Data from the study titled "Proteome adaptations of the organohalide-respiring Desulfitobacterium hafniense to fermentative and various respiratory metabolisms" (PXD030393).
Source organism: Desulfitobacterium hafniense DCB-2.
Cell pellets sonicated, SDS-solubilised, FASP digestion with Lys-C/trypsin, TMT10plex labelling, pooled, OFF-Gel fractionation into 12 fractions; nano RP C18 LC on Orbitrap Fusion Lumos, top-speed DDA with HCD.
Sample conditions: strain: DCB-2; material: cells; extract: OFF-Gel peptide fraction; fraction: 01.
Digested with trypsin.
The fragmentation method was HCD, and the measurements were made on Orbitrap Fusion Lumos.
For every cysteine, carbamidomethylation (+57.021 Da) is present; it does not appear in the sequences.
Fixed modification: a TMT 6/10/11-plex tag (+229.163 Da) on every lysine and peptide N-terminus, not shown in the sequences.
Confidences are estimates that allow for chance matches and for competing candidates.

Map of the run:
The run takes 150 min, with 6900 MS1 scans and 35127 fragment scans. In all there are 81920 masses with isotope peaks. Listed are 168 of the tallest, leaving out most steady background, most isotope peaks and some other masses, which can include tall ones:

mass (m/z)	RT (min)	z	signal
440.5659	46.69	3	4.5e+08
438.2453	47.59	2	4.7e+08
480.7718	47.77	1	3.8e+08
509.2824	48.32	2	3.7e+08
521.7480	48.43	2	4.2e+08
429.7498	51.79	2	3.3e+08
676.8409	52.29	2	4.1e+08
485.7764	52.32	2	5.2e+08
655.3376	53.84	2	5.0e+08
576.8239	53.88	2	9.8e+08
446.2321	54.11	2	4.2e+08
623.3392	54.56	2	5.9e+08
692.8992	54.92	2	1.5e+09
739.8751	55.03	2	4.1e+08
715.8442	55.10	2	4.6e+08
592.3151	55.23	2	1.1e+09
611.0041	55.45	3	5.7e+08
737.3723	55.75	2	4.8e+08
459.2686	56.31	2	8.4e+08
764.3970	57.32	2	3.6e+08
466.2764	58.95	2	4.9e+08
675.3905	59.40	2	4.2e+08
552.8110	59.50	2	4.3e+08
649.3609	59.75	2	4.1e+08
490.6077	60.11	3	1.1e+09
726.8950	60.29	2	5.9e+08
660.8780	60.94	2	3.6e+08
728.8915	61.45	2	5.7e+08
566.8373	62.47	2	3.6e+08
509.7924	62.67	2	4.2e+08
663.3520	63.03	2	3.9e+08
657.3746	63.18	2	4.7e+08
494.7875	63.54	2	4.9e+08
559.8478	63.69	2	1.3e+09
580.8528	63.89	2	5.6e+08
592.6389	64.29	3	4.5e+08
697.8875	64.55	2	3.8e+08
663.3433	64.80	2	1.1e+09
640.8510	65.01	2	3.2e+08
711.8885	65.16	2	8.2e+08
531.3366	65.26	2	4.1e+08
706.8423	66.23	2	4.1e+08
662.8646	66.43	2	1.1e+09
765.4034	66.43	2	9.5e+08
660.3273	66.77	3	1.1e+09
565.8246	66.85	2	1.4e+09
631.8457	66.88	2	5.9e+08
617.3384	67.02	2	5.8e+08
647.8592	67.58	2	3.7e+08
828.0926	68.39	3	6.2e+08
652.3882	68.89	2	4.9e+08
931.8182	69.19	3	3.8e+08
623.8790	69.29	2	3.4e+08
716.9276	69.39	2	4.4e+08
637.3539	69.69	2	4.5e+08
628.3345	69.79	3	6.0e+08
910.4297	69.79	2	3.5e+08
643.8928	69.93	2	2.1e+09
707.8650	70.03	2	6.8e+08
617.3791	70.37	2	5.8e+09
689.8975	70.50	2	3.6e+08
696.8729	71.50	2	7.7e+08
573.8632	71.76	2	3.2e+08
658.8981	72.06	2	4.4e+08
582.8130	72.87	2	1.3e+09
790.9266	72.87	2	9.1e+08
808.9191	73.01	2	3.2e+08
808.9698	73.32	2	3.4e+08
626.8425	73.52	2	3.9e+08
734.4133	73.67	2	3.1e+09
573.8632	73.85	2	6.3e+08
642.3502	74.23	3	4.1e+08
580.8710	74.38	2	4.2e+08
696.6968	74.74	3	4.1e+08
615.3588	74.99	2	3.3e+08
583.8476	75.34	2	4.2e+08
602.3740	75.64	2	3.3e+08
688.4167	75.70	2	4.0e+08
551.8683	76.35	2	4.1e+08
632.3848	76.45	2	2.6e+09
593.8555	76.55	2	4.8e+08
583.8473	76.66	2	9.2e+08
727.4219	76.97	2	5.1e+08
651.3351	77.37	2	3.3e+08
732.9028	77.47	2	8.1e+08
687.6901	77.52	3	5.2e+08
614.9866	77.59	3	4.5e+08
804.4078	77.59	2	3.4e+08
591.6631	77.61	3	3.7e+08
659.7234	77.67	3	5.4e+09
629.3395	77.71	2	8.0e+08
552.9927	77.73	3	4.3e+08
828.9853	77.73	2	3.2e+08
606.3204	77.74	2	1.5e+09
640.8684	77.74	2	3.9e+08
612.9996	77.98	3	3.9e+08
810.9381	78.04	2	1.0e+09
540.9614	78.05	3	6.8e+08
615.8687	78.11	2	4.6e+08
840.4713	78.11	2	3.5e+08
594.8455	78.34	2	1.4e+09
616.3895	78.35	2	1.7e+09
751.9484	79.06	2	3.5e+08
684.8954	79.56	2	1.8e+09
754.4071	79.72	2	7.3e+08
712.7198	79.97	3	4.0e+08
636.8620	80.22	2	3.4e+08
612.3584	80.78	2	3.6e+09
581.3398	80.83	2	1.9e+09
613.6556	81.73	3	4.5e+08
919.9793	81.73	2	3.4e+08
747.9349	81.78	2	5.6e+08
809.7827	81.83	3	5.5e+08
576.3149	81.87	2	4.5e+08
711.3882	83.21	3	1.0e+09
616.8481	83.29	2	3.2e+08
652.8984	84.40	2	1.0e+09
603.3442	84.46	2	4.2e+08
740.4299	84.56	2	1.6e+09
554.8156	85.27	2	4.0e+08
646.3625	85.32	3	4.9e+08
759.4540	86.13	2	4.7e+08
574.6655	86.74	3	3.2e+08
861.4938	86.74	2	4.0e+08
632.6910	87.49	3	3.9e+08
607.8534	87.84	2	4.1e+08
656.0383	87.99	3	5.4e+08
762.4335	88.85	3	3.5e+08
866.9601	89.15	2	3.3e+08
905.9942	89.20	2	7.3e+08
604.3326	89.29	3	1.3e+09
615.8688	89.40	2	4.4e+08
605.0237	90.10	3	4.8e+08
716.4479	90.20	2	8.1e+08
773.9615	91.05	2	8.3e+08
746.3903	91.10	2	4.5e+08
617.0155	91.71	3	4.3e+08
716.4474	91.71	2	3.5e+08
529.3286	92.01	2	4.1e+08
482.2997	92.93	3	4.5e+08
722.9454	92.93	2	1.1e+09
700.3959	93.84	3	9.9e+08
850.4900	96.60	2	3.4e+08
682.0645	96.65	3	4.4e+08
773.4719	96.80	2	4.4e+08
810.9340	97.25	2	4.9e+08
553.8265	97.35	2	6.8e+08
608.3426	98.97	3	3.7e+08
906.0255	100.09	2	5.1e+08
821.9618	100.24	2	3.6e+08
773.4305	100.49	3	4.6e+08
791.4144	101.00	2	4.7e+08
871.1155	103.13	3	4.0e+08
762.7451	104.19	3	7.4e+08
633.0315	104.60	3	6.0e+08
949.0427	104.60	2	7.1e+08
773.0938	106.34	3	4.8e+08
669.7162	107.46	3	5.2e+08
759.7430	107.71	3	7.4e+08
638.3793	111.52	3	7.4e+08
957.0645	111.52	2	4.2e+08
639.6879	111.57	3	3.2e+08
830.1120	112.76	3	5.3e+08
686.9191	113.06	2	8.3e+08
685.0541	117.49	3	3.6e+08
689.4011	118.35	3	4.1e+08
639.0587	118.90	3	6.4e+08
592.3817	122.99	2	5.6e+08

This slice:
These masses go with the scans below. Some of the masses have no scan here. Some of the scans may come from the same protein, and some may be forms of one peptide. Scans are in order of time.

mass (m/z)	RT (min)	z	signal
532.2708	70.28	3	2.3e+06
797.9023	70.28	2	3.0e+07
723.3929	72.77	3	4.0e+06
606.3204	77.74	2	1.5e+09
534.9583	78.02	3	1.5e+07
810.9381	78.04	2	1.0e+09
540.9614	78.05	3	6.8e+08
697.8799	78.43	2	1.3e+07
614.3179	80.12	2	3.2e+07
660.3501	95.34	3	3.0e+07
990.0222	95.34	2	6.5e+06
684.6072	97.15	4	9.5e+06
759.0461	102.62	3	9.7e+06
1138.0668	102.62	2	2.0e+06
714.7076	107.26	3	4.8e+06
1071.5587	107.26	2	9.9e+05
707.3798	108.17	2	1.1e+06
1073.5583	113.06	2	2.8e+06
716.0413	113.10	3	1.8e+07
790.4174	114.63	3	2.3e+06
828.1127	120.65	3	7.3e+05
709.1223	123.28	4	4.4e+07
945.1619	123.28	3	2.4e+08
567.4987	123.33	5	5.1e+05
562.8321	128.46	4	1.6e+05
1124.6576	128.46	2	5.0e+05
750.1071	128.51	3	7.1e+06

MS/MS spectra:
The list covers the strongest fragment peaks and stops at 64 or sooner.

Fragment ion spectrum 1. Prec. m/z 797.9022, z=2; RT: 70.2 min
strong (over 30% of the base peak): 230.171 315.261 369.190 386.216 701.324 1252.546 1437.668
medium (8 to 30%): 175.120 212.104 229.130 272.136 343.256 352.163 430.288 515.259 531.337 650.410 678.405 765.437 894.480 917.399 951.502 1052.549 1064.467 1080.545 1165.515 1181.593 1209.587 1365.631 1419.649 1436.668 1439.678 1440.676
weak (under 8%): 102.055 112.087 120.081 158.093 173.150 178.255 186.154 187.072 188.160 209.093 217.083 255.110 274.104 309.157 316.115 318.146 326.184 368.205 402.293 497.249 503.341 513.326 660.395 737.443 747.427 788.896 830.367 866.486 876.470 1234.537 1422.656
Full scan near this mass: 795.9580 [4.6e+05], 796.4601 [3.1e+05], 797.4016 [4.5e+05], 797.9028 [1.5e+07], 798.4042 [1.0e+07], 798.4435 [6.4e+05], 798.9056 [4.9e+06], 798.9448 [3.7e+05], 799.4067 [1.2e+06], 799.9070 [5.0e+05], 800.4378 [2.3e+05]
Top candidate: ISTFSEGEEPNR
Chance of being right: 99%
Other contenders: -
Protein: RNA-binding protein KhpB (khpB, B8G0L4)
Fragment ions:
cleaved tag	230.171
y3	386.216
y11	1252.546
y3-NH3	369.190
y6	701.324
a1	315.261
b8	1080.545
y1	175.120
b1	343.256
y4	515.259
b7	951.502
y2-NH3	272.136
b2	430.288
b9	1209.587
b3	531.337
b4	678.405
b6	894.480
a8	1052.549
int PN	212.104
b5	765.437
y8	917.399
y9	1064.467
y10	1165.515
a9	1181.593
a4	650.410
y1-NH3	158.093
a3	503.341
a6	866.486
F immonium	120.081
y7	830.367
b5-H2O	747.427
y4-H2O	497.249
b3-H2O	513.326
y3-H2O	368.205
y11-H2O	1234.537
int EG	187.072
a5	737.443
a2	402.293
b6-H2O	876.470
int EGE	316.115
precursor-H2O²⁺	788.896
E immonium	102.055
R-NH3 immonium	112.087
int SEG	274.104
b4-H2O	660.395
int SE	217.083

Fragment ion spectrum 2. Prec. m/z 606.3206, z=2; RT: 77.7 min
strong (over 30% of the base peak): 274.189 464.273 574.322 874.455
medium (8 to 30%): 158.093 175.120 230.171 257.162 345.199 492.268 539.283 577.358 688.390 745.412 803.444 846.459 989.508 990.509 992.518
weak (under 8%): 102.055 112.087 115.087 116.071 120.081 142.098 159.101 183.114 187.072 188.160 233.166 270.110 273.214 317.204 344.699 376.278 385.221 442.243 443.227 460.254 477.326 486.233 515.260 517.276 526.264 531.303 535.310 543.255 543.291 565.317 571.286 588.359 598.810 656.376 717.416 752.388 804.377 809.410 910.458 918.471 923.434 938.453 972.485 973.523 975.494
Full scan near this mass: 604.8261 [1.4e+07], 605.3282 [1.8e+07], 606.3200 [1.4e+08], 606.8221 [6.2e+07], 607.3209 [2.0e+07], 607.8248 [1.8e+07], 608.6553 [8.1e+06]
Top candidate: DFLM[Oxidation]GEVR
Chance of being right: 99%
Other contenders: -
Protein: Pyruvate:ferredoxin oxidoreductase (Dhaf_0054, B8FY18)
Fragment ions:
precursor-CH4SO²⁺	574.322
y2	274.189
a2	464.273
b6-CH4SO	874.455
b1	345.199
y1	175.120
y7-CH4SO	803.444
b2	492.268
b5-CH4SO	745.412
a3	577.358
cleaved tag	230.171
b4-CH4SO	688.390
y2-NH3	257.162
y1-NH3	158.093
y4	460.254
y5-CH4SO	543.291
a1	317.204
y6-CH4SO	656.376
b6	938.453
F immonium	120.081
b5	809.410
E immonium	102.055
b4	752.388
b7-CH4SO	973.523
y4-NH3	443.227
y3-H2O	385.221
a6	910.458
R-NH3 immonium	112.087
y4-H2O	442.243

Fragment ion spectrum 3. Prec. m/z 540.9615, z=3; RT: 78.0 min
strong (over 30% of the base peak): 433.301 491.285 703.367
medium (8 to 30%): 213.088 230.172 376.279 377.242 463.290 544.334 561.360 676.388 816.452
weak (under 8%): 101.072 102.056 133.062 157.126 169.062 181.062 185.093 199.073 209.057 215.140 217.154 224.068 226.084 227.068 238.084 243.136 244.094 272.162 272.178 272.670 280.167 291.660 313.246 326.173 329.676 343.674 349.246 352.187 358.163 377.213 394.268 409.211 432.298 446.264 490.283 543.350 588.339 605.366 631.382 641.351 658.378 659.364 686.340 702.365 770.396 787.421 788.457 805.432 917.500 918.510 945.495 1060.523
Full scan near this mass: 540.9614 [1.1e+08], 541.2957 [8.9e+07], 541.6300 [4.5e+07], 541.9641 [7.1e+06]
Top candidate: FNPDLEDQGK
Chance of being right: 99%
Other contenders: -
Protein: Pyruvate:ferredoxin oxidoreductase (Dhaf_0054, B8FY18)
Fragment ions:
b4	703.367
b2	491.285
y2	433.301
y3-NH3	544.334
cleaved tag	230.172
y3	561.360
y4	676.388
y1	376.279
b1	377.242
b5	816.452
int PD	213.088
a2	463.290
y5	805.432
a1	349.246
int DQ	244.094
y5-H2O	787.421
E immonium	102.056
b6	945.495
int LE	243.136
a5	788.457
int LE-CO	215.140
y4-NH3	659.364
int PD-CO	185.093
b7	1060.523
b3	588.339
y3-NH3²⁺	272.670
y6	918.510
y2²⁺	217.154
b4-NH3	686.340
y4-H2O	658.378
a6	917.500
int DLE	358.163
int PDL	326.173
y3-H2O	543.350
Q immonium	101.072

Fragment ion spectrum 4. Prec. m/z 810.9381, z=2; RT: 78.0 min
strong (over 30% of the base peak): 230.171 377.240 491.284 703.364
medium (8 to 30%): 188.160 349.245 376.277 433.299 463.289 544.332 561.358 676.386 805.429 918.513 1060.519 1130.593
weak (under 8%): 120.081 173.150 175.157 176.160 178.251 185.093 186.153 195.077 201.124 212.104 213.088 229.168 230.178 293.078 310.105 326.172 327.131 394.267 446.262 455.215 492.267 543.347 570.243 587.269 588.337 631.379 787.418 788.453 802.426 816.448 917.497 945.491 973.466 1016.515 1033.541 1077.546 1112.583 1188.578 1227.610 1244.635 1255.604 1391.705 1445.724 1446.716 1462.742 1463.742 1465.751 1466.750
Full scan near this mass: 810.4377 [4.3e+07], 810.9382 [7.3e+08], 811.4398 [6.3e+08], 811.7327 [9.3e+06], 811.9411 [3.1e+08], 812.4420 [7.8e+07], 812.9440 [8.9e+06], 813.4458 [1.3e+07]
Same neutral mass as scan 3, at another charge and at about the same time. The peaks in common include that scan's b6, b7, y1, y2, y3, y4, y5 and y6.
Top candidate: FNPDLEDQGK
Chance of being right: 99%
Other contenders: -
Protein: Pyruvate:ferredoxin oxidoreductase (Dhaf_0054, B8FY18)
Fragment ions:
cleaved tag	230.171
b4	703.364
b2	491.284
b1	377.240
y3	561.358
a1	349.245
y2	433.299
y6	918.513
y8	1130.593
a2	463.289
b7	1060.519
y4	676.386
y3-NH3	544.332
y1	376.277
y5	805.429
int PD	213.088
b6	945.491
y9	1244.635
b5	816.448
y7	1033.541
int PDLED	570.243
b3	588.337
int PDL	326.172
int NP	212.104
int PDLE	455.215
y7-NH3	1016.515
y5-H2O	787.418
y8-H2O	1112.583
y3-H2O	543.347
y9-NH3	1227.610
b8	1188.578
a6	917.497
int NPD	327.131
a5	788.453
precursor-NH3²⁺	802.426
F immonium	120.081
int PD-CO	185.093

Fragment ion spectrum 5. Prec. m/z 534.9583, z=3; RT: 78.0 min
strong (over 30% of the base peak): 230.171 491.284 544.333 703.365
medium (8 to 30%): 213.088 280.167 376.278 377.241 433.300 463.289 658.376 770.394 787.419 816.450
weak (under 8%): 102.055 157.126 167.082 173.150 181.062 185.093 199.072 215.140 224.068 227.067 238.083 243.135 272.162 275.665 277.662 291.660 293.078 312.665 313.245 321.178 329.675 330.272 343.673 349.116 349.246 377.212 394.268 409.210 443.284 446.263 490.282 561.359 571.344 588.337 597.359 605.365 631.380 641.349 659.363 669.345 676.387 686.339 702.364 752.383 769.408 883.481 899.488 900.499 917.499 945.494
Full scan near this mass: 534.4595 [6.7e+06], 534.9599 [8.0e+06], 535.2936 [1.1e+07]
Compared with scan 4, this peptide measures about 18.01 Da lighter. Shared peaks include scan 4's b2, b3, b4, b5, b6, y1, y2 and y3. Moved by the same mass: that scan's y4 to 658.376, y5 to 787.419, y6 to 900.499.
Top candidate: FNPDLED[Dehydrated]QGK
Chance of being right: 85%
Other contenders: FNPDLE[Dehydrated]DQGK (5%)
Protein: Pyruvate:ferredoxin oxidoreductase (Dhaf_0054, B8FY18)
Fragment ions, assuming the first:
b2	491.284
b4	703.365
y3-NH3	544.333
cleaved tag	230.171
b1	377.241
y2	433.300
y1	376.278
y5	787.419
a2	463.289
y4	658.376
b5	816.450
int PD	213.088
y5-NH3	770.394
y4-NH3	641.349
a1	349.246
y3	561.359
E immonium	102.055
y5-H2O	769.408
b3	588.337
int PD-CO	185.093
int ED[Dehydrated]	227.067
y6	900.499
b6	945.494
b4-NH3	686.339
y4-NH3²⁺	321.178
y6-NH3	883.481
int LE	243.135
int LE-CO	215.140
int ED[Dehydrated]-CO	199.072
a6	917.499

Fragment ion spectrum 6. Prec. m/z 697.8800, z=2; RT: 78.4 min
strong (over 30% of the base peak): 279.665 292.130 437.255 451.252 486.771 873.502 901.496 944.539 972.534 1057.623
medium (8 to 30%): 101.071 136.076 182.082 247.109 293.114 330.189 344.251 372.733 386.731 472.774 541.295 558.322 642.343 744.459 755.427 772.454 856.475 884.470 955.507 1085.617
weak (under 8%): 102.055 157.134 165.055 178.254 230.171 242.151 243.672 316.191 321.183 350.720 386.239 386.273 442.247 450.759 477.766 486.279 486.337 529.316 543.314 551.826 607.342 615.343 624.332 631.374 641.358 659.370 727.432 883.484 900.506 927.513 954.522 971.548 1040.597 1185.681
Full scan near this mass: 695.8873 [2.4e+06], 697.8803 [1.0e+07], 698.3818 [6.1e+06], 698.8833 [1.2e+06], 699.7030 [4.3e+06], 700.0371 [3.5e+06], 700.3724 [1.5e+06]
Top candidate: RGDTLEALQY
Chance of being right: 99%
Other contenders: -
Protein: RNA-binding protein KhpB (khpB, B8G0L4)
Fragment ions:
b6²⁺	451.252
b6	901.496
a8	1057.623
b7²⁺	486.771
b7	972.534
y2-H2O	292.130
a6	873.502
a7	944.539
b6-NH3	884.470
b3	558.322
y2-NH3	293.114
b4-NH3	642.343
y1	182.082
b3-NH3	541.295
b5-NH3	755.427
b7-NH3	955.507
Y immonium	136.076
b5²⁺	386.731
b5	772.454
b8	1085.617
a5	744.459
Q immonium	101.071
b4	659.370
b8²⁺	543.314
b1	386.273
cleaved tag	230.171
int LQ	242.151
E immonium	102.055
b6-H2O	883.484
b9²⁺	607.342
b4-H2O	641.358
b6-H2O²⁺	442.247
b7-H2O²⁺	477.766
b7-H2O	954.522
a4	631.374

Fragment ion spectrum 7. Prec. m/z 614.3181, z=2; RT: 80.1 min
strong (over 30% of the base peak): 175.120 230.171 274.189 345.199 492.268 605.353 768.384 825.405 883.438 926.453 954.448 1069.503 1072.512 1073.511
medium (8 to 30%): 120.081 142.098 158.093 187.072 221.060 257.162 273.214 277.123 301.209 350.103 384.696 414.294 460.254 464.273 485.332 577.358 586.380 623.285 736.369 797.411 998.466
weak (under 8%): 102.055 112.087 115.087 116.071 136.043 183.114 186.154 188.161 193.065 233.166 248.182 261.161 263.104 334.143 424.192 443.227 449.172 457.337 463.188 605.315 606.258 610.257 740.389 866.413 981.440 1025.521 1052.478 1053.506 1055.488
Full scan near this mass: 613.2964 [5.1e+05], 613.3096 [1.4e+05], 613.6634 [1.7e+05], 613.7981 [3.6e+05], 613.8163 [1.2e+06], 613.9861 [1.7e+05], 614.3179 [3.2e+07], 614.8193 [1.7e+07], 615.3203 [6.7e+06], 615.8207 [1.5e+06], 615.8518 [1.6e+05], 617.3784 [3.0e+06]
Against scan 2, this peptide measures about 15.99 Da heavier. Recurring here: that scan's b1, b2, y1, y2 and y4. Moved by the same mass: that scan's b4 to 768.384, b5 to 825.405, b6 to 954.448.
Top candidate: DFLM[Dioxidation]GEVR
Chance of being right: 90%
Other contenders: -
Protein: Pyruvate:ferredoxin oxidoreductase (Dhaf_0054, B8FY18)
Fragment ions:
y2	274.189
y7	883.438
b6	954.448
y1	175.120
b5	825.405
a6	926.453
b3	605.353
b1	345.199
b4	768.384
b2	492.268
cleaved tag	230.171
int M[Dioxidation]GE	350.103
y1-NH3	158.093
y2-NH3	257.162
a2	464.273
y6	736.369
int M[Dioxidation]G	221.060
a3	577.358
y5	623.285
F immonium	120.081
int LM[Dioxidation]	277.123
a5	797.411
y4	460.254
int GE	187.072
int FLM[Dioxidation]	424.192
E immonium	102.055
int FL-CO	233.166
int LM[Dioxidation]GE	463.188
int FL	261.161
int LM[Dioxidation]G	334.143
y5-NH3	606.258
R-NH3 immonium	112.087
precursor-H2O²⁺	605.315
int M[Dioxidation]GEV	449.172
y4-NH3	443.227
int M[Dioxidation]G-CO	193.065
a4	740.389
y7-NH3	866.413

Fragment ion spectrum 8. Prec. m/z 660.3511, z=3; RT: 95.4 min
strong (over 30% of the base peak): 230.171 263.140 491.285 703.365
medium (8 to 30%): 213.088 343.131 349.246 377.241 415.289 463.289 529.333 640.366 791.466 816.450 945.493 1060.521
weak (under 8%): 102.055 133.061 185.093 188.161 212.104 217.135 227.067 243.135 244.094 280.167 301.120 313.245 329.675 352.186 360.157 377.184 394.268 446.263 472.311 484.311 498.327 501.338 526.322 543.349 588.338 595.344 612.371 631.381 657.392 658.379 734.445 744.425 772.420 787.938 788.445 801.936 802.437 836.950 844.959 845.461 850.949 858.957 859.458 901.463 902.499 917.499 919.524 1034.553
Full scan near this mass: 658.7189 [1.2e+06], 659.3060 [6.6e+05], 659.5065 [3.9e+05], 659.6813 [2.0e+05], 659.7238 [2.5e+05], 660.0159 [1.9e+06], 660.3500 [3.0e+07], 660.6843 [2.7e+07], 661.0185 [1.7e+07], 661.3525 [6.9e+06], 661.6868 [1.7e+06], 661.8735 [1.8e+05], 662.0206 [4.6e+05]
Against scan 3, this peptide measures about 358.17 Da heavier. Recurring here: scan 3's b1, b2, b3, b4, b5, b6 and b7. Shifted by that mass: scan 3's y1 to 734.445 (y4 here), y2 to 791.466 (y5 here), y3 to 919.524 (y6 here), y4 to 1034.553 (y7 here).
Top candidate: FNPDLEDQGKNPF
Chance of being right: 99%
Other contenders: -
Protein: Pyruvate:ferredoxin oxidoreductase (Dhaf_0054, B8FY18)
Fragment ions:
b4	703.365
b2	491.285
cleaved tag	230.171
y2	263.140
b1	377.241
b5	816.450
y5	791.466
int GKN	529.333
a2	463.289
b7	1060.521
int PD	213.088
b6	945.493
a1	349.246
int GK	415.289
b11²⁺ iso1	859.458
b11²⁺	858.957
int QGKN	657.392
b10²⁺ iso1	802.437
b10²⁺	801.936
y7	1034.553
int QGK	543.349
E immonium	102.055
int DQGK	658.379
y4	734.445
y6-NH3	902.499
y6	919.524
int KN	472.311
int DQ	244.094
b3	588.338
int LE	243.135
a6	917.499
y3-NH3	360.157
int PD-CO	185.093
y3	377.184
int NP	212.104

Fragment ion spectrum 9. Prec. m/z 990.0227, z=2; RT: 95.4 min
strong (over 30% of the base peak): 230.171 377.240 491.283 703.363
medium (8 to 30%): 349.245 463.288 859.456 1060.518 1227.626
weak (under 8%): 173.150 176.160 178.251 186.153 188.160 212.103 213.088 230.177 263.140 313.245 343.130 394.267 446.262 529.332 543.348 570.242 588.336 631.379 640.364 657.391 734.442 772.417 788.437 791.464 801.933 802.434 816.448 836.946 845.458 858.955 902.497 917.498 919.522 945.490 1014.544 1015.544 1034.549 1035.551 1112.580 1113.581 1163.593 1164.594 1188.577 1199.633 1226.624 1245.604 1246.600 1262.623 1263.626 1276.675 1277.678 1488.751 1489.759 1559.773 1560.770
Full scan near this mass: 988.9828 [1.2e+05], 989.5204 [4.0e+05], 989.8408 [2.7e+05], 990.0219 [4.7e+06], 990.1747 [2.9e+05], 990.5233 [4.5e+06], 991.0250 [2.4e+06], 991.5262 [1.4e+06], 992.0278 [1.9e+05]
Same neutral mass as scan 8, in a different charge state and at about the same time. Recurring here: that scan's b7, b10²⁺, b11²⁺, y2, y4, y5, y6 and y7.
Top candidate: FNPDLEDQGKNPF
Chance of being right: 99%
Other contenders: -
Protein: Pyruvate:ferredoxin oxidoreductase (Dhaf_0054, B8FY18)
Fragment ions:
cleaved tag	230.171
b2	491.283
b1	377.240
b4	703.363
a1	349.245
b7	1060.518
a2	463.288
y5	791.464
y6	919.522
y2	263.140
b6	945.490
int QGKN	657.391
b5	816.448
y9 iso1	1277.678
int PD	213.088
y7 iso1	1035.551
b8	1188.577
y6-NH3	902.497
y8 iso1	1164.594
y11	1488.751
y9	1276.675
int QGK	543.348
y7	1034.549
int GKN	529.332
y8	1163.593
b10²⁺	801.933
b3	588.336
y4	734.442
int NP	212.103
b9	1245.604
b11²⁺	858.955
int PDLED	570.242
a6	917.498

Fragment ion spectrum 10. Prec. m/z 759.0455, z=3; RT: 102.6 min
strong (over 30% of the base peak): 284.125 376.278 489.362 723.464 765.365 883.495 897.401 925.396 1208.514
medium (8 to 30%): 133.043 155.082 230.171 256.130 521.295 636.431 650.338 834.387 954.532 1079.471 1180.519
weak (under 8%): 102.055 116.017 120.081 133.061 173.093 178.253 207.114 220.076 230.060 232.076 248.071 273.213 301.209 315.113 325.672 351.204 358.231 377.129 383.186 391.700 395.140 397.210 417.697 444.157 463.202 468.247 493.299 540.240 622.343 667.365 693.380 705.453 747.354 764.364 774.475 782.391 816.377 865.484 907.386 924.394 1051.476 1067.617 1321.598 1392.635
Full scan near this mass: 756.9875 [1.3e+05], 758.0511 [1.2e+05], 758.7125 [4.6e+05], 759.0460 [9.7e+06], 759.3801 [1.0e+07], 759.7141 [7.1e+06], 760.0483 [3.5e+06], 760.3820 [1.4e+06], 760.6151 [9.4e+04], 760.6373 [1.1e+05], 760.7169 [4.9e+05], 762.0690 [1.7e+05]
Top candidate: AGYEDCPGELACSFLK
Chance of being right: 99%
Other contenders: -
Protein: RNA-binding protein KhpB (khpB, B8G0L4)
Fragment ions:
b6	925.396
b5	765.365
y1	376.278
int PGE	284.125
y2	489.362
b9	1208.514
a6	897.401
y5	883.495
y4	723.464
y6	954.532
y3	636.431
b4	650.338
cleaved tag	230.171
b3	521.295
int PG	155.082
b8	1079.471
a9	1180.519
C(cam) immonium	133.043
y7	1067.617
b6-H2O	907.386
b10	1321.598
a3	493.299
b2	358.231
int PGEL	397.210
b1	301.209
F immonium	120.081
int CSF-H2O	377.129
a4	622.343
b11	1392.635
int CSF	395.140
E immonium	102.055
b5-H2O	747.354
int CS	248.071
int CS-CO	220.076
int CPGE	444.157
int CPG	315.113
y5-H2O	865.484
int AC	232.076
y4-H2O	705.453
a8	1051.476
int CS-H2O	230.060
a1	273.213
int PGELA	468.247

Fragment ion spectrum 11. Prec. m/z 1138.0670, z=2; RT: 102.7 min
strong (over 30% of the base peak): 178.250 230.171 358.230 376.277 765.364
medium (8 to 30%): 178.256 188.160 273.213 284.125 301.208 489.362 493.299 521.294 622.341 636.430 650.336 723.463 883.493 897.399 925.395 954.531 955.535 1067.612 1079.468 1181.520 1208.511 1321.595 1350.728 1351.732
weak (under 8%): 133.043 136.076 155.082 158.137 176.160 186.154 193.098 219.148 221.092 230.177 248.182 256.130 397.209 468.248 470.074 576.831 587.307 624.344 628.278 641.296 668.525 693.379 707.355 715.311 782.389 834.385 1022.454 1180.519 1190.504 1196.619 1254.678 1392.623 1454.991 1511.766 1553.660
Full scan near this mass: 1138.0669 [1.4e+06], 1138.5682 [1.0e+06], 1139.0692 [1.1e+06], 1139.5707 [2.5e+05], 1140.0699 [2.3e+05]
The same neutral mass as scan 10, at another charge and at about the same time. Recurring here: that scan's b11, y1, y2, y3, y4, y5, y6 and y7.
Top candidate: AGYEDCPGELACSFLK
Chance of being right: 99%
Other contenders: -
Protein: RNA-binding protein KhpB (khpB, B8G0L4)
Fragment ions:
cleaved tag	230.171
b5	765.364
y1	376.277
b2	358.230
b6	925.395
a3	493.299
b9	1208.511
a6	897.399
b4	650.336
int PGE	284.125
y4	723.463
b1	301.208
y5	883.493
b3	521.294
y2	489.362
a1	273.213
a4	622.341
b10	1321.595
b8	1079.468
y7	1067.612
y6	954.531
y3	636.430
y10	1350.728
int PGEL	397.209
a9	1180.519
b11	1392.623
int GY	221.092
int PGELAC	628.278
C(cam) immonium	133.043
int GY-CO	193.098
int PGELA	468.248
b7	1022.454
int PG	155.082
Y immonium	136.076
b9-H2O	1190.504

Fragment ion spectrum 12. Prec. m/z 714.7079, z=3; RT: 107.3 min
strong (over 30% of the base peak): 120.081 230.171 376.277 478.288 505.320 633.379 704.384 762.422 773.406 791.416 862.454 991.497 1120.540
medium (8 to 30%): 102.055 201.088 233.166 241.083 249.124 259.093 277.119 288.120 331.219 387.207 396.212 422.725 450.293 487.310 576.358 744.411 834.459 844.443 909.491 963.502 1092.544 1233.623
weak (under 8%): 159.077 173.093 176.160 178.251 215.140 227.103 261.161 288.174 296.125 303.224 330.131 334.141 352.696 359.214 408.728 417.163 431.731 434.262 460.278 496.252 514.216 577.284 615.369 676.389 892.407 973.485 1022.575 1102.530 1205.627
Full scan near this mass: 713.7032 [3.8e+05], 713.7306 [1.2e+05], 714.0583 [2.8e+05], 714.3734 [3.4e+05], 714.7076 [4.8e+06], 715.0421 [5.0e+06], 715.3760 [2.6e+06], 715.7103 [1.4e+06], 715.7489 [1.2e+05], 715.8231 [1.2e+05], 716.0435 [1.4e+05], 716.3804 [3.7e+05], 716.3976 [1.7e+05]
Top candidate: TFPESAEELFEGAEK
Chance of being right: 99%
Other contenders: -
Protein: Pyruvate:ferredoxin oxidoreductase (Dhaf_0054, B8FY18)
Fragment ions:
y4	633.379
b8	1120.540
b2	478.288
y1	376.277
b7	991.497
F immonium	120.081
b6	862.454
y2	505.320
b4	704.384
b5	791.416
y5	762.422
cleaved tag	230.171
b5-H2O	773.406
y6	909.491
y3	576.358
int EE	259.093
E immonium	102.055
a8	1092.544
b1	331.219
int AE	201.088
b9	1233.623
y5-H2O	744.411
int EE-H2O	241.083
int FE	277.119
a6	834.459
int FE-CO	249.124
int LF-CO	233.166
y2-H2O	487.310
a7	963.502
b6-H2O	844.443
a2	450.293
int ESA	288.120
a4	676.389
int FEG	334.141
int SA	159.077
y7	1022.575
b2-H2O	460.278
b8-H2O	1102.530
int AEE	330.131
int LF	261.161
y4-H2O	615.369
a9	1205.627
int PESAE	514.216
int AE-CO	173.093
int PE	227.103
a1	303.224
int ESAE	417.163
b7-H2O	973.485

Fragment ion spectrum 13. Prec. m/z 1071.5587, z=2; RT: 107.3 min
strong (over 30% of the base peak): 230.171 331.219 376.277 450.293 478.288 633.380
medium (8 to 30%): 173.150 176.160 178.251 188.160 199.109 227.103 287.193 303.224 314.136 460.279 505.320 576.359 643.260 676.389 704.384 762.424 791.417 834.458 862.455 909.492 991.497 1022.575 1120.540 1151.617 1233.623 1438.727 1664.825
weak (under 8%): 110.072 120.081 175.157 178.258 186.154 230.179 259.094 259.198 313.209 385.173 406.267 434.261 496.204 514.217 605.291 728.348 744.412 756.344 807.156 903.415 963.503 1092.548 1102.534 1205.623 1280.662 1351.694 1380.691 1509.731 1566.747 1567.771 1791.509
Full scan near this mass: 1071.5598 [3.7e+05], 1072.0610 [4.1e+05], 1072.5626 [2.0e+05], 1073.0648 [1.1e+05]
The same neutral mass as scan 12, in a different charge state and at about the same time. Shared peaks include scan 12's b9, y1, y2, y3, y4, y5, y6 and y7.
Top candidate: TFPESAEELFEGAEK
Chance of being right: 99%
Other contenders: -
Protein: Pyruvate:ferredoxin oxidoreductase (Dhaf_0054, B8FY18)
Fragment ions:
cleaved tag	230.171
b1	331.219
b2	478.288
y1	376.277
y4	633.380
a2	450.293
b8	1120.540
y6	909.492
a1	303.224
y2	505.320
b7	991.497
b4	704.384
y5	762.424
b9	1233.623
y3	576.359
y7	1022.575
b5	791.417
int PE	227.103
b6	862.455
b2-H2O	460.279
int PESAEE	643.260
y13	1664.825
int PES	314.136
int PE-CO	199.109
a4	676.389
y8	1151.617
a6	834.458
y11	1438.727
b10	1380.691
a8	1092.548
a7	963.503
F immonium	120.081
y12	1567.771
int PESAE	514.217
y10	1351.694
b11	1509.731
y5-H2O	744.412
y9	1280.662
int EE	259.094
int PESA	385.173
b8-H2O	1102.534
a9	1205.623
b12	1566.747

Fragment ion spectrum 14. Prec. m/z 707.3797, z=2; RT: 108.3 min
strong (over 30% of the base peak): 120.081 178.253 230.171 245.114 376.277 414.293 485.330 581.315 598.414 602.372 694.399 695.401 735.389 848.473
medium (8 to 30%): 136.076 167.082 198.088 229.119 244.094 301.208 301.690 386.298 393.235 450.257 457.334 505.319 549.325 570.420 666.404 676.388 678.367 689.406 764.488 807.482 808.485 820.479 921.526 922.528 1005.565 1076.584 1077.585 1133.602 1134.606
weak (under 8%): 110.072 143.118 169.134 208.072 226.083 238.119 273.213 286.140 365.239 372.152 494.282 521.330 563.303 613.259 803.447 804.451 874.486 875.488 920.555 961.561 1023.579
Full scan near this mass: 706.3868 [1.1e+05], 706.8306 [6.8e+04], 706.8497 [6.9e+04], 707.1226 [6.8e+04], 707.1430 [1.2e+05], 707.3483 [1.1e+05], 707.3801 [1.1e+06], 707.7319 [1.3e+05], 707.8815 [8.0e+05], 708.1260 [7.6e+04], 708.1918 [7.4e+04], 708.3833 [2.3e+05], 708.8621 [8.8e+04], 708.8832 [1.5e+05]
Top candidate: YTSLINTFPE
Chance of being right: 99%
Other contenders: -
Protein: Pyruvate:ferredoxin oxidoreductase (Dhaf_0054, B8FY18)
Fragment ions:
y2	245.114
cleaved tag	230.171
b4	694.399
F immonium	120.081
b3	581.315
b5	807.482
a4	666.404
Y immonium	136.076
b6	921.526
b1	393.235
b4-H2O	676.388
b3-H2O	563.303
b2	494.282
a1	365.239

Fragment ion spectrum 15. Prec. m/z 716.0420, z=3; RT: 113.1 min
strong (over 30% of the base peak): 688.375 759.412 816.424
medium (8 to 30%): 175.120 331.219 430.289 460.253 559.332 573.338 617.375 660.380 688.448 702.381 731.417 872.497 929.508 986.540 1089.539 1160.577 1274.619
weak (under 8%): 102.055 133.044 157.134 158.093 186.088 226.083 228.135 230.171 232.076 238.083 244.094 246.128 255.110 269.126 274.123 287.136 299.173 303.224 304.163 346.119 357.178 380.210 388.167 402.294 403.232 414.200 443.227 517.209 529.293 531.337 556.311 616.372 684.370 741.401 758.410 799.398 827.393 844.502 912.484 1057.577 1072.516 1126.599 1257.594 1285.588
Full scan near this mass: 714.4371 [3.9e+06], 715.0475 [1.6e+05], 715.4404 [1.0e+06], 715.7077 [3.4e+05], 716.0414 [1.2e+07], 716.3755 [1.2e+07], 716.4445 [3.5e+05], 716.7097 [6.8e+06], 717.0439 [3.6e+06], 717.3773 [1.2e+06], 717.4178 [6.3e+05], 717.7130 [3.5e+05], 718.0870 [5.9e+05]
Top candidate: TVEEAINACLNELGVER
Chance of being right: 99%
Other contenders: -
Protein: RNA-binding protein KhpB (khpB, B8G0L4)
Fragment ions:
b5	759.412
b4	688.375
y7	816.424
b3	559.332
b6	872.497
y8	929.508
y5	573.338
y9	1089.539
y4	460.253
y1	175.120
b2	430.289
a4	660.380
a5	731.417
b7	986.540
y10	1160.577
b1	331.219
y6	702.381
y11	1274.619
C(cam) immonium	133.044
cleaved tag	230.171
int CL-CO	246.128
int IN	228.135
b8	1057.577
y1-NH3	158.093
y2	304.163
b5-H2O	741.401
int NE	244.094
y7-NH3	799.398
y2-NH3	287.136
int LNE	357.178
int NA	186.088
a6	844.502
int AIN	299.173
int NAC	346.119
y6-H2O	684.370
a3	531.337
y11-NH3	1257.594
E immonium	102.055
int CLN	388.167
y9-NH3	1072.516
a2	402.294
int AC	232.076
int NELG	414.200
y4-NH3	443.227
int CL	274.123
y8-NH3	912.484
y3	403.232
y5-NH3	556.311
int NE-H2O	226.083
a1	303.224
int CLNE	517.209

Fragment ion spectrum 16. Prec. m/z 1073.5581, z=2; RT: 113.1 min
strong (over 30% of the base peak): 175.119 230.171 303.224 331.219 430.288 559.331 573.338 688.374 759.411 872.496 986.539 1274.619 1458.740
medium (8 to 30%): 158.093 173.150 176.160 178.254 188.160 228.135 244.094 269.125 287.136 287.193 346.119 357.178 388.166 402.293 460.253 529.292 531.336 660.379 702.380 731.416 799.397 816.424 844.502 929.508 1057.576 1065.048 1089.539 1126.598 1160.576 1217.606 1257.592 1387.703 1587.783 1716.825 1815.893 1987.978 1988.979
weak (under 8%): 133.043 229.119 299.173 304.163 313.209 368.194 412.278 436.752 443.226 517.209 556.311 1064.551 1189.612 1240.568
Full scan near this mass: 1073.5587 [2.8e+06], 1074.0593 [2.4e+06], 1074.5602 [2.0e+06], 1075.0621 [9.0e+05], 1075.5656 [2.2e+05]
The same neutral mass as scan 15, at another charge and at about the same time. Shared peaks include scan 15's y4, y5, y6, y7, y8, y9, y10 and y11.
Top candidate: TVEEAINACLNELGVER
Chance of being right: 99%
Other contenders: -
Protein: RNA-binding protein KhpB (khpB, B8G0L4)
Fragment ions:
b5	759.411
b4	688.374
cleaved tag	230.171
b1	331.219
b3	559.331
y1	175.119
b6	872.496
y5	573.338
y11	1274.619
b7	986.539
b2	430.288
a1	303.224
y13	1458.740
b8	1057.576
a4	660.379
y10	1160.576
y12	1387.703
a2	402.293
y14	1587.783
y4	460.253
y15	1716.825
a5	731.416
a3	531.336
y9	1089.539
b9	1217.606
y7-NH3	799.397
y11-NH3	1257.592
y7	816.424
y16	1815.893
y8	929.508
int NE	244.094
y2-NH3	287.136
a6	844.502
precursor-NH3²⁺	1065.048
int LNE	357.178
int CLN	388.166
y6	702.380
y1-NH3	158.093
int IN	228.135
int NAC	346.119
C(cam) immonium	133.043
int CLNE	517.209
int AIN	299.173
a9	1189.612
y2	304.163
precursor-H2O²⁺	1064.551
int VE	229.119
b2-H2O	412.278
y5-NH3	556.311
y4-NH3	443.226

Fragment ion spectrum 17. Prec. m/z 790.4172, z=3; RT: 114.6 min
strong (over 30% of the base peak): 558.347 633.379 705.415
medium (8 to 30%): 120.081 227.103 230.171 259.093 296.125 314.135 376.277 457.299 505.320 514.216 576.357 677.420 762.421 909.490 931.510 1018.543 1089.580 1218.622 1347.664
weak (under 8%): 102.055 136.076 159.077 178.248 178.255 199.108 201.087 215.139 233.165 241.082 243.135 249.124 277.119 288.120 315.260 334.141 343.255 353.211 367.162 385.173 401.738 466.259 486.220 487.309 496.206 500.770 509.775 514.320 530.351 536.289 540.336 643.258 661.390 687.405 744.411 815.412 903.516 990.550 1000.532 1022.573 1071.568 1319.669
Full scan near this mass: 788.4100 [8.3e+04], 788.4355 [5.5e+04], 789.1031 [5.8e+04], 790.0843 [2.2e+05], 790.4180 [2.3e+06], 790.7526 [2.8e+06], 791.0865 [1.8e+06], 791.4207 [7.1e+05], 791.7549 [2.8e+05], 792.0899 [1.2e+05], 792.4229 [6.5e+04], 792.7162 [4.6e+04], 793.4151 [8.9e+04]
Relative to scan 13, the neutral mass is about 227.13 Da heavier. Recurring here: scan 13's y1, y2, y3, y4, y5, y6 and y7. Moved by the same mass: scan 13's b1 to 558.347 (b3 here), b2 to 705.415 (b4 here), b4 to 931.510 (b6 here), b5 to 1018.543 (b7 here), b6 to 1089.580 (b8 here).
Top candidate: INTFPESAEELFEGAEK
Chance of being right: 99%
Other contenders: -
Protein: Pyruvate:ferredoxin oxidoreductase (Dhaf_0054, B8FY18)
Fragment ions:
b4	705.415
y4	633.379
b3	558.347
y1	376.277
cleaved tag	230.171
y5	762.421
y2	505.320
int PES-H2O	296.125
b6	931.510
F immonium	120.081
y6	909.490
int PE	227.103
b10	1347.664
y3	576.357
a4	677.420
b7	1018.543
b8	1089.580
int EE	259.093
int PES	314.135
b9	1218.622
b2	457.299
int PESAE	514.216
b4-H2O	687.405
b1	343.255
int AE	201.087
b7-H2O	1000.532
int EE-H2O	241.082
a3	530.351
int PESAEE	643.258
y5-H2O	744.411
b3-H2O	540.336
y7	1022.573
E immonium	102.055
int ESA	288.120
int FE	277.119
int PE-CO	199.108
int SA	159.077
y2-H2O	487.309
int TF	249.124
int FEG	334.141
int PESA	385.173
a10	1319.669
a6	903.516
b8-H2O	1071.568
a1	315.260
int EL-CO	215.139
a7	990.550
int EL	243.135

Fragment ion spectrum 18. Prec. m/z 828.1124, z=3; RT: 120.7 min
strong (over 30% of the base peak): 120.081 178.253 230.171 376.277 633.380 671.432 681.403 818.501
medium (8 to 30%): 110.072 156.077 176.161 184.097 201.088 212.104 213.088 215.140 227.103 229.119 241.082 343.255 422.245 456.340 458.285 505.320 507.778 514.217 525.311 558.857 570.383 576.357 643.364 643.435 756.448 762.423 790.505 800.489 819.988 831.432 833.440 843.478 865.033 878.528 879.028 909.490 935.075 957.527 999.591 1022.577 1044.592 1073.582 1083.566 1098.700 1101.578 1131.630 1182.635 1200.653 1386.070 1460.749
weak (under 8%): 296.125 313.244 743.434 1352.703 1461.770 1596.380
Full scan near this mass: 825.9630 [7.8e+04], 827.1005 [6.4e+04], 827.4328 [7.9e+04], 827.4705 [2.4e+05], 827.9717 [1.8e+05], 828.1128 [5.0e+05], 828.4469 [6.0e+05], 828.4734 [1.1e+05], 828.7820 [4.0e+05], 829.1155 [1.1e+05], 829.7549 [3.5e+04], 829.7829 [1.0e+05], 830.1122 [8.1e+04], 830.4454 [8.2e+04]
Against scan 17, the neutral mass is about 113.09 Da heavier. The peaks in common include that scan's b1, y1, y2, y3, y4, y5, y6 and y7. Moved by the same mass: that scan's b2 to 570.383 (b3 here), b3 to 671.432 (b4 here), b4 to 818.501 (b5 here), b6 to 1044.592 (b7 here), b7 to 1131.630 (b8 here).
Top candidate: LINTFPESAEELFEGAEK
Chance of being right: 99%
Other contenders: -
Protein: Pyruvate:ferredoxin oxidoreductase (Dhaf_0054, B8FY18)
Fragment ions:
b5	818.501
cleaved tag	230.171
y1	376.277
y4	633.380
F immonium	120.081
b4	671.432
b5-H2O	800.489
y5	762.423
y6	909.490
y2	505.320
b3	570.383
b1	343.255
int PESAE	514.217
a5	790.505
y3	576.357
b2	456.340
a4	643.435
b7	1044.592
b11	1460.749
b8	1131.630
y7	1022.577

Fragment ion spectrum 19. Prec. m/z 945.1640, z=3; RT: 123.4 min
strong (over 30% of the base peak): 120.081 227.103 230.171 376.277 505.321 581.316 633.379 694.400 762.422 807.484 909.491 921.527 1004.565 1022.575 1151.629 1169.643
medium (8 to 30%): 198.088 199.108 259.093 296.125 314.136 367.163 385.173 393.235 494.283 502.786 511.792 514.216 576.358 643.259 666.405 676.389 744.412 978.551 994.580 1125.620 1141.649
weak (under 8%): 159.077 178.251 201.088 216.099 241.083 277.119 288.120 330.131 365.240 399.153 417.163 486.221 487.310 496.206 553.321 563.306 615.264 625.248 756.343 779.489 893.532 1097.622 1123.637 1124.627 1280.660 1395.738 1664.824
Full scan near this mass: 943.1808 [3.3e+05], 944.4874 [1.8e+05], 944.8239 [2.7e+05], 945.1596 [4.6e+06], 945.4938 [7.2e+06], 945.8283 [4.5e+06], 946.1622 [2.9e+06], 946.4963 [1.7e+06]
Compared with scan 18, this peptide measures about 351.15 Da heavier. The peaks in common include scan 18's y1, y2, y3, y4, y5 and y6. Shifted by that mass: that scan's b1 to 694.400 (b4 here), b2 to 807.484 (b5 here), b3 to 921.527 (b6 here), b4 to 1022.575 (b7 here), b5 to 1169.643 (b8 here).
Top candidate: YTSLINTFPESAEELFEGAEK
Chance of being right: 99%
Other contenders: -
Protein: Pyruvate:ferredoxin oxidoreductase (Dhaf_0054, B8FY18)
Fragment ions:
b4	694.400
y4	633.379
b5	807.484
b7	1022.575
b6	921.527
y6	909.491
b8	1169.643
y5	762.422
y1	376.277
b7-H2O	1004.565
y2	505.321
b3	581.316
cleaved tag	230.171
y8	1151.629
F immonium	120.081
int PE	227.103
int PES	314.136
y3	576.358
int PESAE	514.216
a8	1141.649
int PES-H2O	296.125
int PESAEE	643.259
a4	666.405
int PE-CO	199.108
int NT-H2O	198.088
a7	994.580
y7-H2O²⁺	502.786
b1	393.235
b4-H2O	676.389
b2	494.283
y5-H2O	744.412
int EE	259.093
int PESA	385.173
y7²⁺	511.792
b3-H2O	563.306
a5	779.489
y9	1280.660
int ESA	288.120
int AE	201.088
int ESAE	417.163
int FE	277.119
a6	893.532
y2-H2O	487.310
y13	1664.824
int SA	159.077
int NT	216.099
int EE-H2O	241.083
a3	553.321
a1	365.240
int AEE	330.131
b10	1395.738

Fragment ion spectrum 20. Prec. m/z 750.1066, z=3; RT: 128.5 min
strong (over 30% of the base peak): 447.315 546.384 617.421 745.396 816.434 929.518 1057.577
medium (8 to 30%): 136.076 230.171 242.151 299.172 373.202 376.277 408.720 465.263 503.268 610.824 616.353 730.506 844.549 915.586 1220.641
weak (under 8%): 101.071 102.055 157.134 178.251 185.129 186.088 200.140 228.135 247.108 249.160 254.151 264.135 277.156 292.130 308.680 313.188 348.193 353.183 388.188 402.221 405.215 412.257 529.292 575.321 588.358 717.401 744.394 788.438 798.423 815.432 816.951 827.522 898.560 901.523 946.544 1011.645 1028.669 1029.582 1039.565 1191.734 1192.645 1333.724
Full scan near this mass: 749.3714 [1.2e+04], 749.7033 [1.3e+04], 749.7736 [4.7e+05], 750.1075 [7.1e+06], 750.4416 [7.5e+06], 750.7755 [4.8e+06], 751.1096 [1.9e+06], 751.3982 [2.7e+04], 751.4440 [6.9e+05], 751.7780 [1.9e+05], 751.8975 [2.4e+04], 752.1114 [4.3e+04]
Top candidate: GDTLEALQYLANLAVAK
Chance of being right: 99%
Other contenders: -
Protein: RNA-binding protein KhpB (khpB, B8G0L4)
Fragment ions:
b6	816.434
b5	745.396
b8	1057.577
y2	447.315
y4	617.421
b7	929.518
y3	546.384
y1	376.277
Y immonium	136.076
b4	616.353
cleaved tag	230.171
b9	1220.641
y6	844.549
y7	915.586
int LAN	299.172
b3	503.268
int LQ	242.151
y5	730.506
b2	402.221
int YL-CO	249.160
a8	1029.582
a6	788.438
int AL	185.129
int YL	277.156
int NL	228.135
a5	717.401
a7	901.523
int QY-CO	264.135
int AL-CO	157.134
a4	588.358
int AN	186.088
y7-NH3	898.560
int LQY	405.215
Q immonium	101.071
int QY	292.130
int ALQ	313.188
y8	1028.669
b6-H2O	798.423
b10	1333.724
int NL-CO	200.140
a9	1192.645
y6-NH3	827.522
E immonium	102.055
int LANL	412.257
b8-H2O	1039.565
y8-NH3	1011.645
int YLA	348.193
y9	1191.734

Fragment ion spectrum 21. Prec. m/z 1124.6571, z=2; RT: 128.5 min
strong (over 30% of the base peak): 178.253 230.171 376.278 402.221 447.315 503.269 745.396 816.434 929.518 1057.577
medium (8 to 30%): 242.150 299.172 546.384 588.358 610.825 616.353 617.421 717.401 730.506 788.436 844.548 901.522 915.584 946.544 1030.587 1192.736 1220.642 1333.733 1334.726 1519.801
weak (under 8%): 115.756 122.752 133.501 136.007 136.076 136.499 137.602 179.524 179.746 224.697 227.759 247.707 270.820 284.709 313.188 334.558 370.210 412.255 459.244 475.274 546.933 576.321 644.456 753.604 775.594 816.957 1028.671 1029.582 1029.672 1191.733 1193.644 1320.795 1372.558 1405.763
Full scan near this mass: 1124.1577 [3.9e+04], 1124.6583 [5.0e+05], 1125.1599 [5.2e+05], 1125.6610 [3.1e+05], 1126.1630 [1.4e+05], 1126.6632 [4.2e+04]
Same neutral mass as scan 20, at another charge and at about the same time. The peaks in common include that scan's y2, y3, y4, y5, y6, y7, y8 and y9.
Top candidate: GDTLEALQYLANLAVAK
Chance of being right: 99%
Other contenders: -
Protein: RNA-binding protein KhpB (khpB, B8G0L4)
Fragment ions:
b6	816.434
b5	745.396
cleaved tag	230.171
b8	1057.577
y2	447.315
b7	929.518
b2	402.221
b3	503.269
y1	376.278
b4	616.353
y3	546.384
b9	1220.642
y4	617.421
y7	915.584
y5	730.506
a4	588.358
int LAN	299.172
a5	717.401
b10 iso1	1334.726
y6	844.548
a7	901.522
b10	1333.733
a6	788.436
int LQ	242.150
a3	475.274
Y immonium	136.076
y8	1028.671
y9	1191.733
int ALQ	313.188
a8	1029.582
int ANLA	370.210
int LANL	412.255

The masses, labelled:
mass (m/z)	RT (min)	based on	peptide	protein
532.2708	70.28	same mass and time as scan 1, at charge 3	ISTFSEGEEPNR	khpB
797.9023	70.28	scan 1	ISTFSEGEEPNR	khpB
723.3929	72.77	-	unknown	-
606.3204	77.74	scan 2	DFLM[Oxidation]GEVR	Pyruvate:ferredoxin oxidoreductase (B8FY18)
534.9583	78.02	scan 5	FNPDLED[Dehydrated]QGK (site uncertain)	Pyruvate:ferredoxin oxidoreductase (B8FY18)
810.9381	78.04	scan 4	FNPDLEDQGK	Pyruvate:ferredoxin oxidoreductase (B8FY18)
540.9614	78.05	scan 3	FNPDLEDQGK	Pyruvate:ferredoxin oxidoreductase (B8FY18)
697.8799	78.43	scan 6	RGDTLEALQY	khpB
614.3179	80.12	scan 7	DFLM[Dioxidation]GEVR	Pyruvate:ferredoxin oxidoreductase (B8FY18)
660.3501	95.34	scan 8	FNPDLEDQGKNPF	Pyruvate:ferredoxin oxidoreductase (B8FY18)
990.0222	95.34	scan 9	FNPDLEDQGKNPF	Pyruvate:ferredoxin oxidoreductase (B8FY18)
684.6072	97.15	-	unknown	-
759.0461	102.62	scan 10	AGYEDCPGELACSFLK	khpB
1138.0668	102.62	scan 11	AGYEDCPGELACSFLK	khpB
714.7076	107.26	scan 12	TFPESAEELFEGAEK	Pyruvate:ferredoxin oxidoreductase (B8FY18)
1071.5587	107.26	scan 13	TFPESAEELFEGAEK	Pyruvate:ferredoxin oxidoreductase (B8FY18)
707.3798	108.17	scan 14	YTSLINTFPE	Pyruvate:ferredoxin oxidoreductase (B8FY18)
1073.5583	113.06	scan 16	TVEEAINACLNELGVER	khpB
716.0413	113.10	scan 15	TVEEAINACLNELGVER	khpB
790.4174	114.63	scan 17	INTFPESAEELFEGAEK	Pyruvate:ferredoxin oxidoreductase (B8FY18)
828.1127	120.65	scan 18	LINTFPESAEELFEGAEK	Pyruvate:ferredoxin oxidoreductase (B8FY18)
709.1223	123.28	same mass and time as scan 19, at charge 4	YTSLINTFPESAEELFEGAEK	Pyruvate:ferredoxin oxidoreductase (B8FY18)
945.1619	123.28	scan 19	YTSLINTFPESAEELFEGAEK	Pyruvate:ferredoxin oxidoreductase (B8FY18)
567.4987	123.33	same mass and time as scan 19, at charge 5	YTSLINTFPESAEELFEGAEK	Pyruvate:ferredoxin oxidoreductase (B8FY18)
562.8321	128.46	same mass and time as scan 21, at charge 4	GDTLEALQYLANLAVAK	khpB
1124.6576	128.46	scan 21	GDTLEALQYLANLAVAK	khpB
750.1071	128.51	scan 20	GDTLEALQYLANLAVAK	khpB

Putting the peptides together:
- Scans 1, 6, 10, 11, 15, 16, 20 and 21: 5 peptides of RNA-binding protein KhpB (khpB, B8G0L4). These scans cover residues 10-26, 55-70, 107-124 and 188-199 of its 212 residues.
- Scans 2, 3, 4, 5, 7, 8, 9, 12, 13, 14, 17, 18 and 19: 8 peptides of Pyruvate:ferredoxin oxidoreductase (Dhaf_0054, B8FY18). These scans cover residues 1105-1117 and 1130-1158 of its 1176 residues.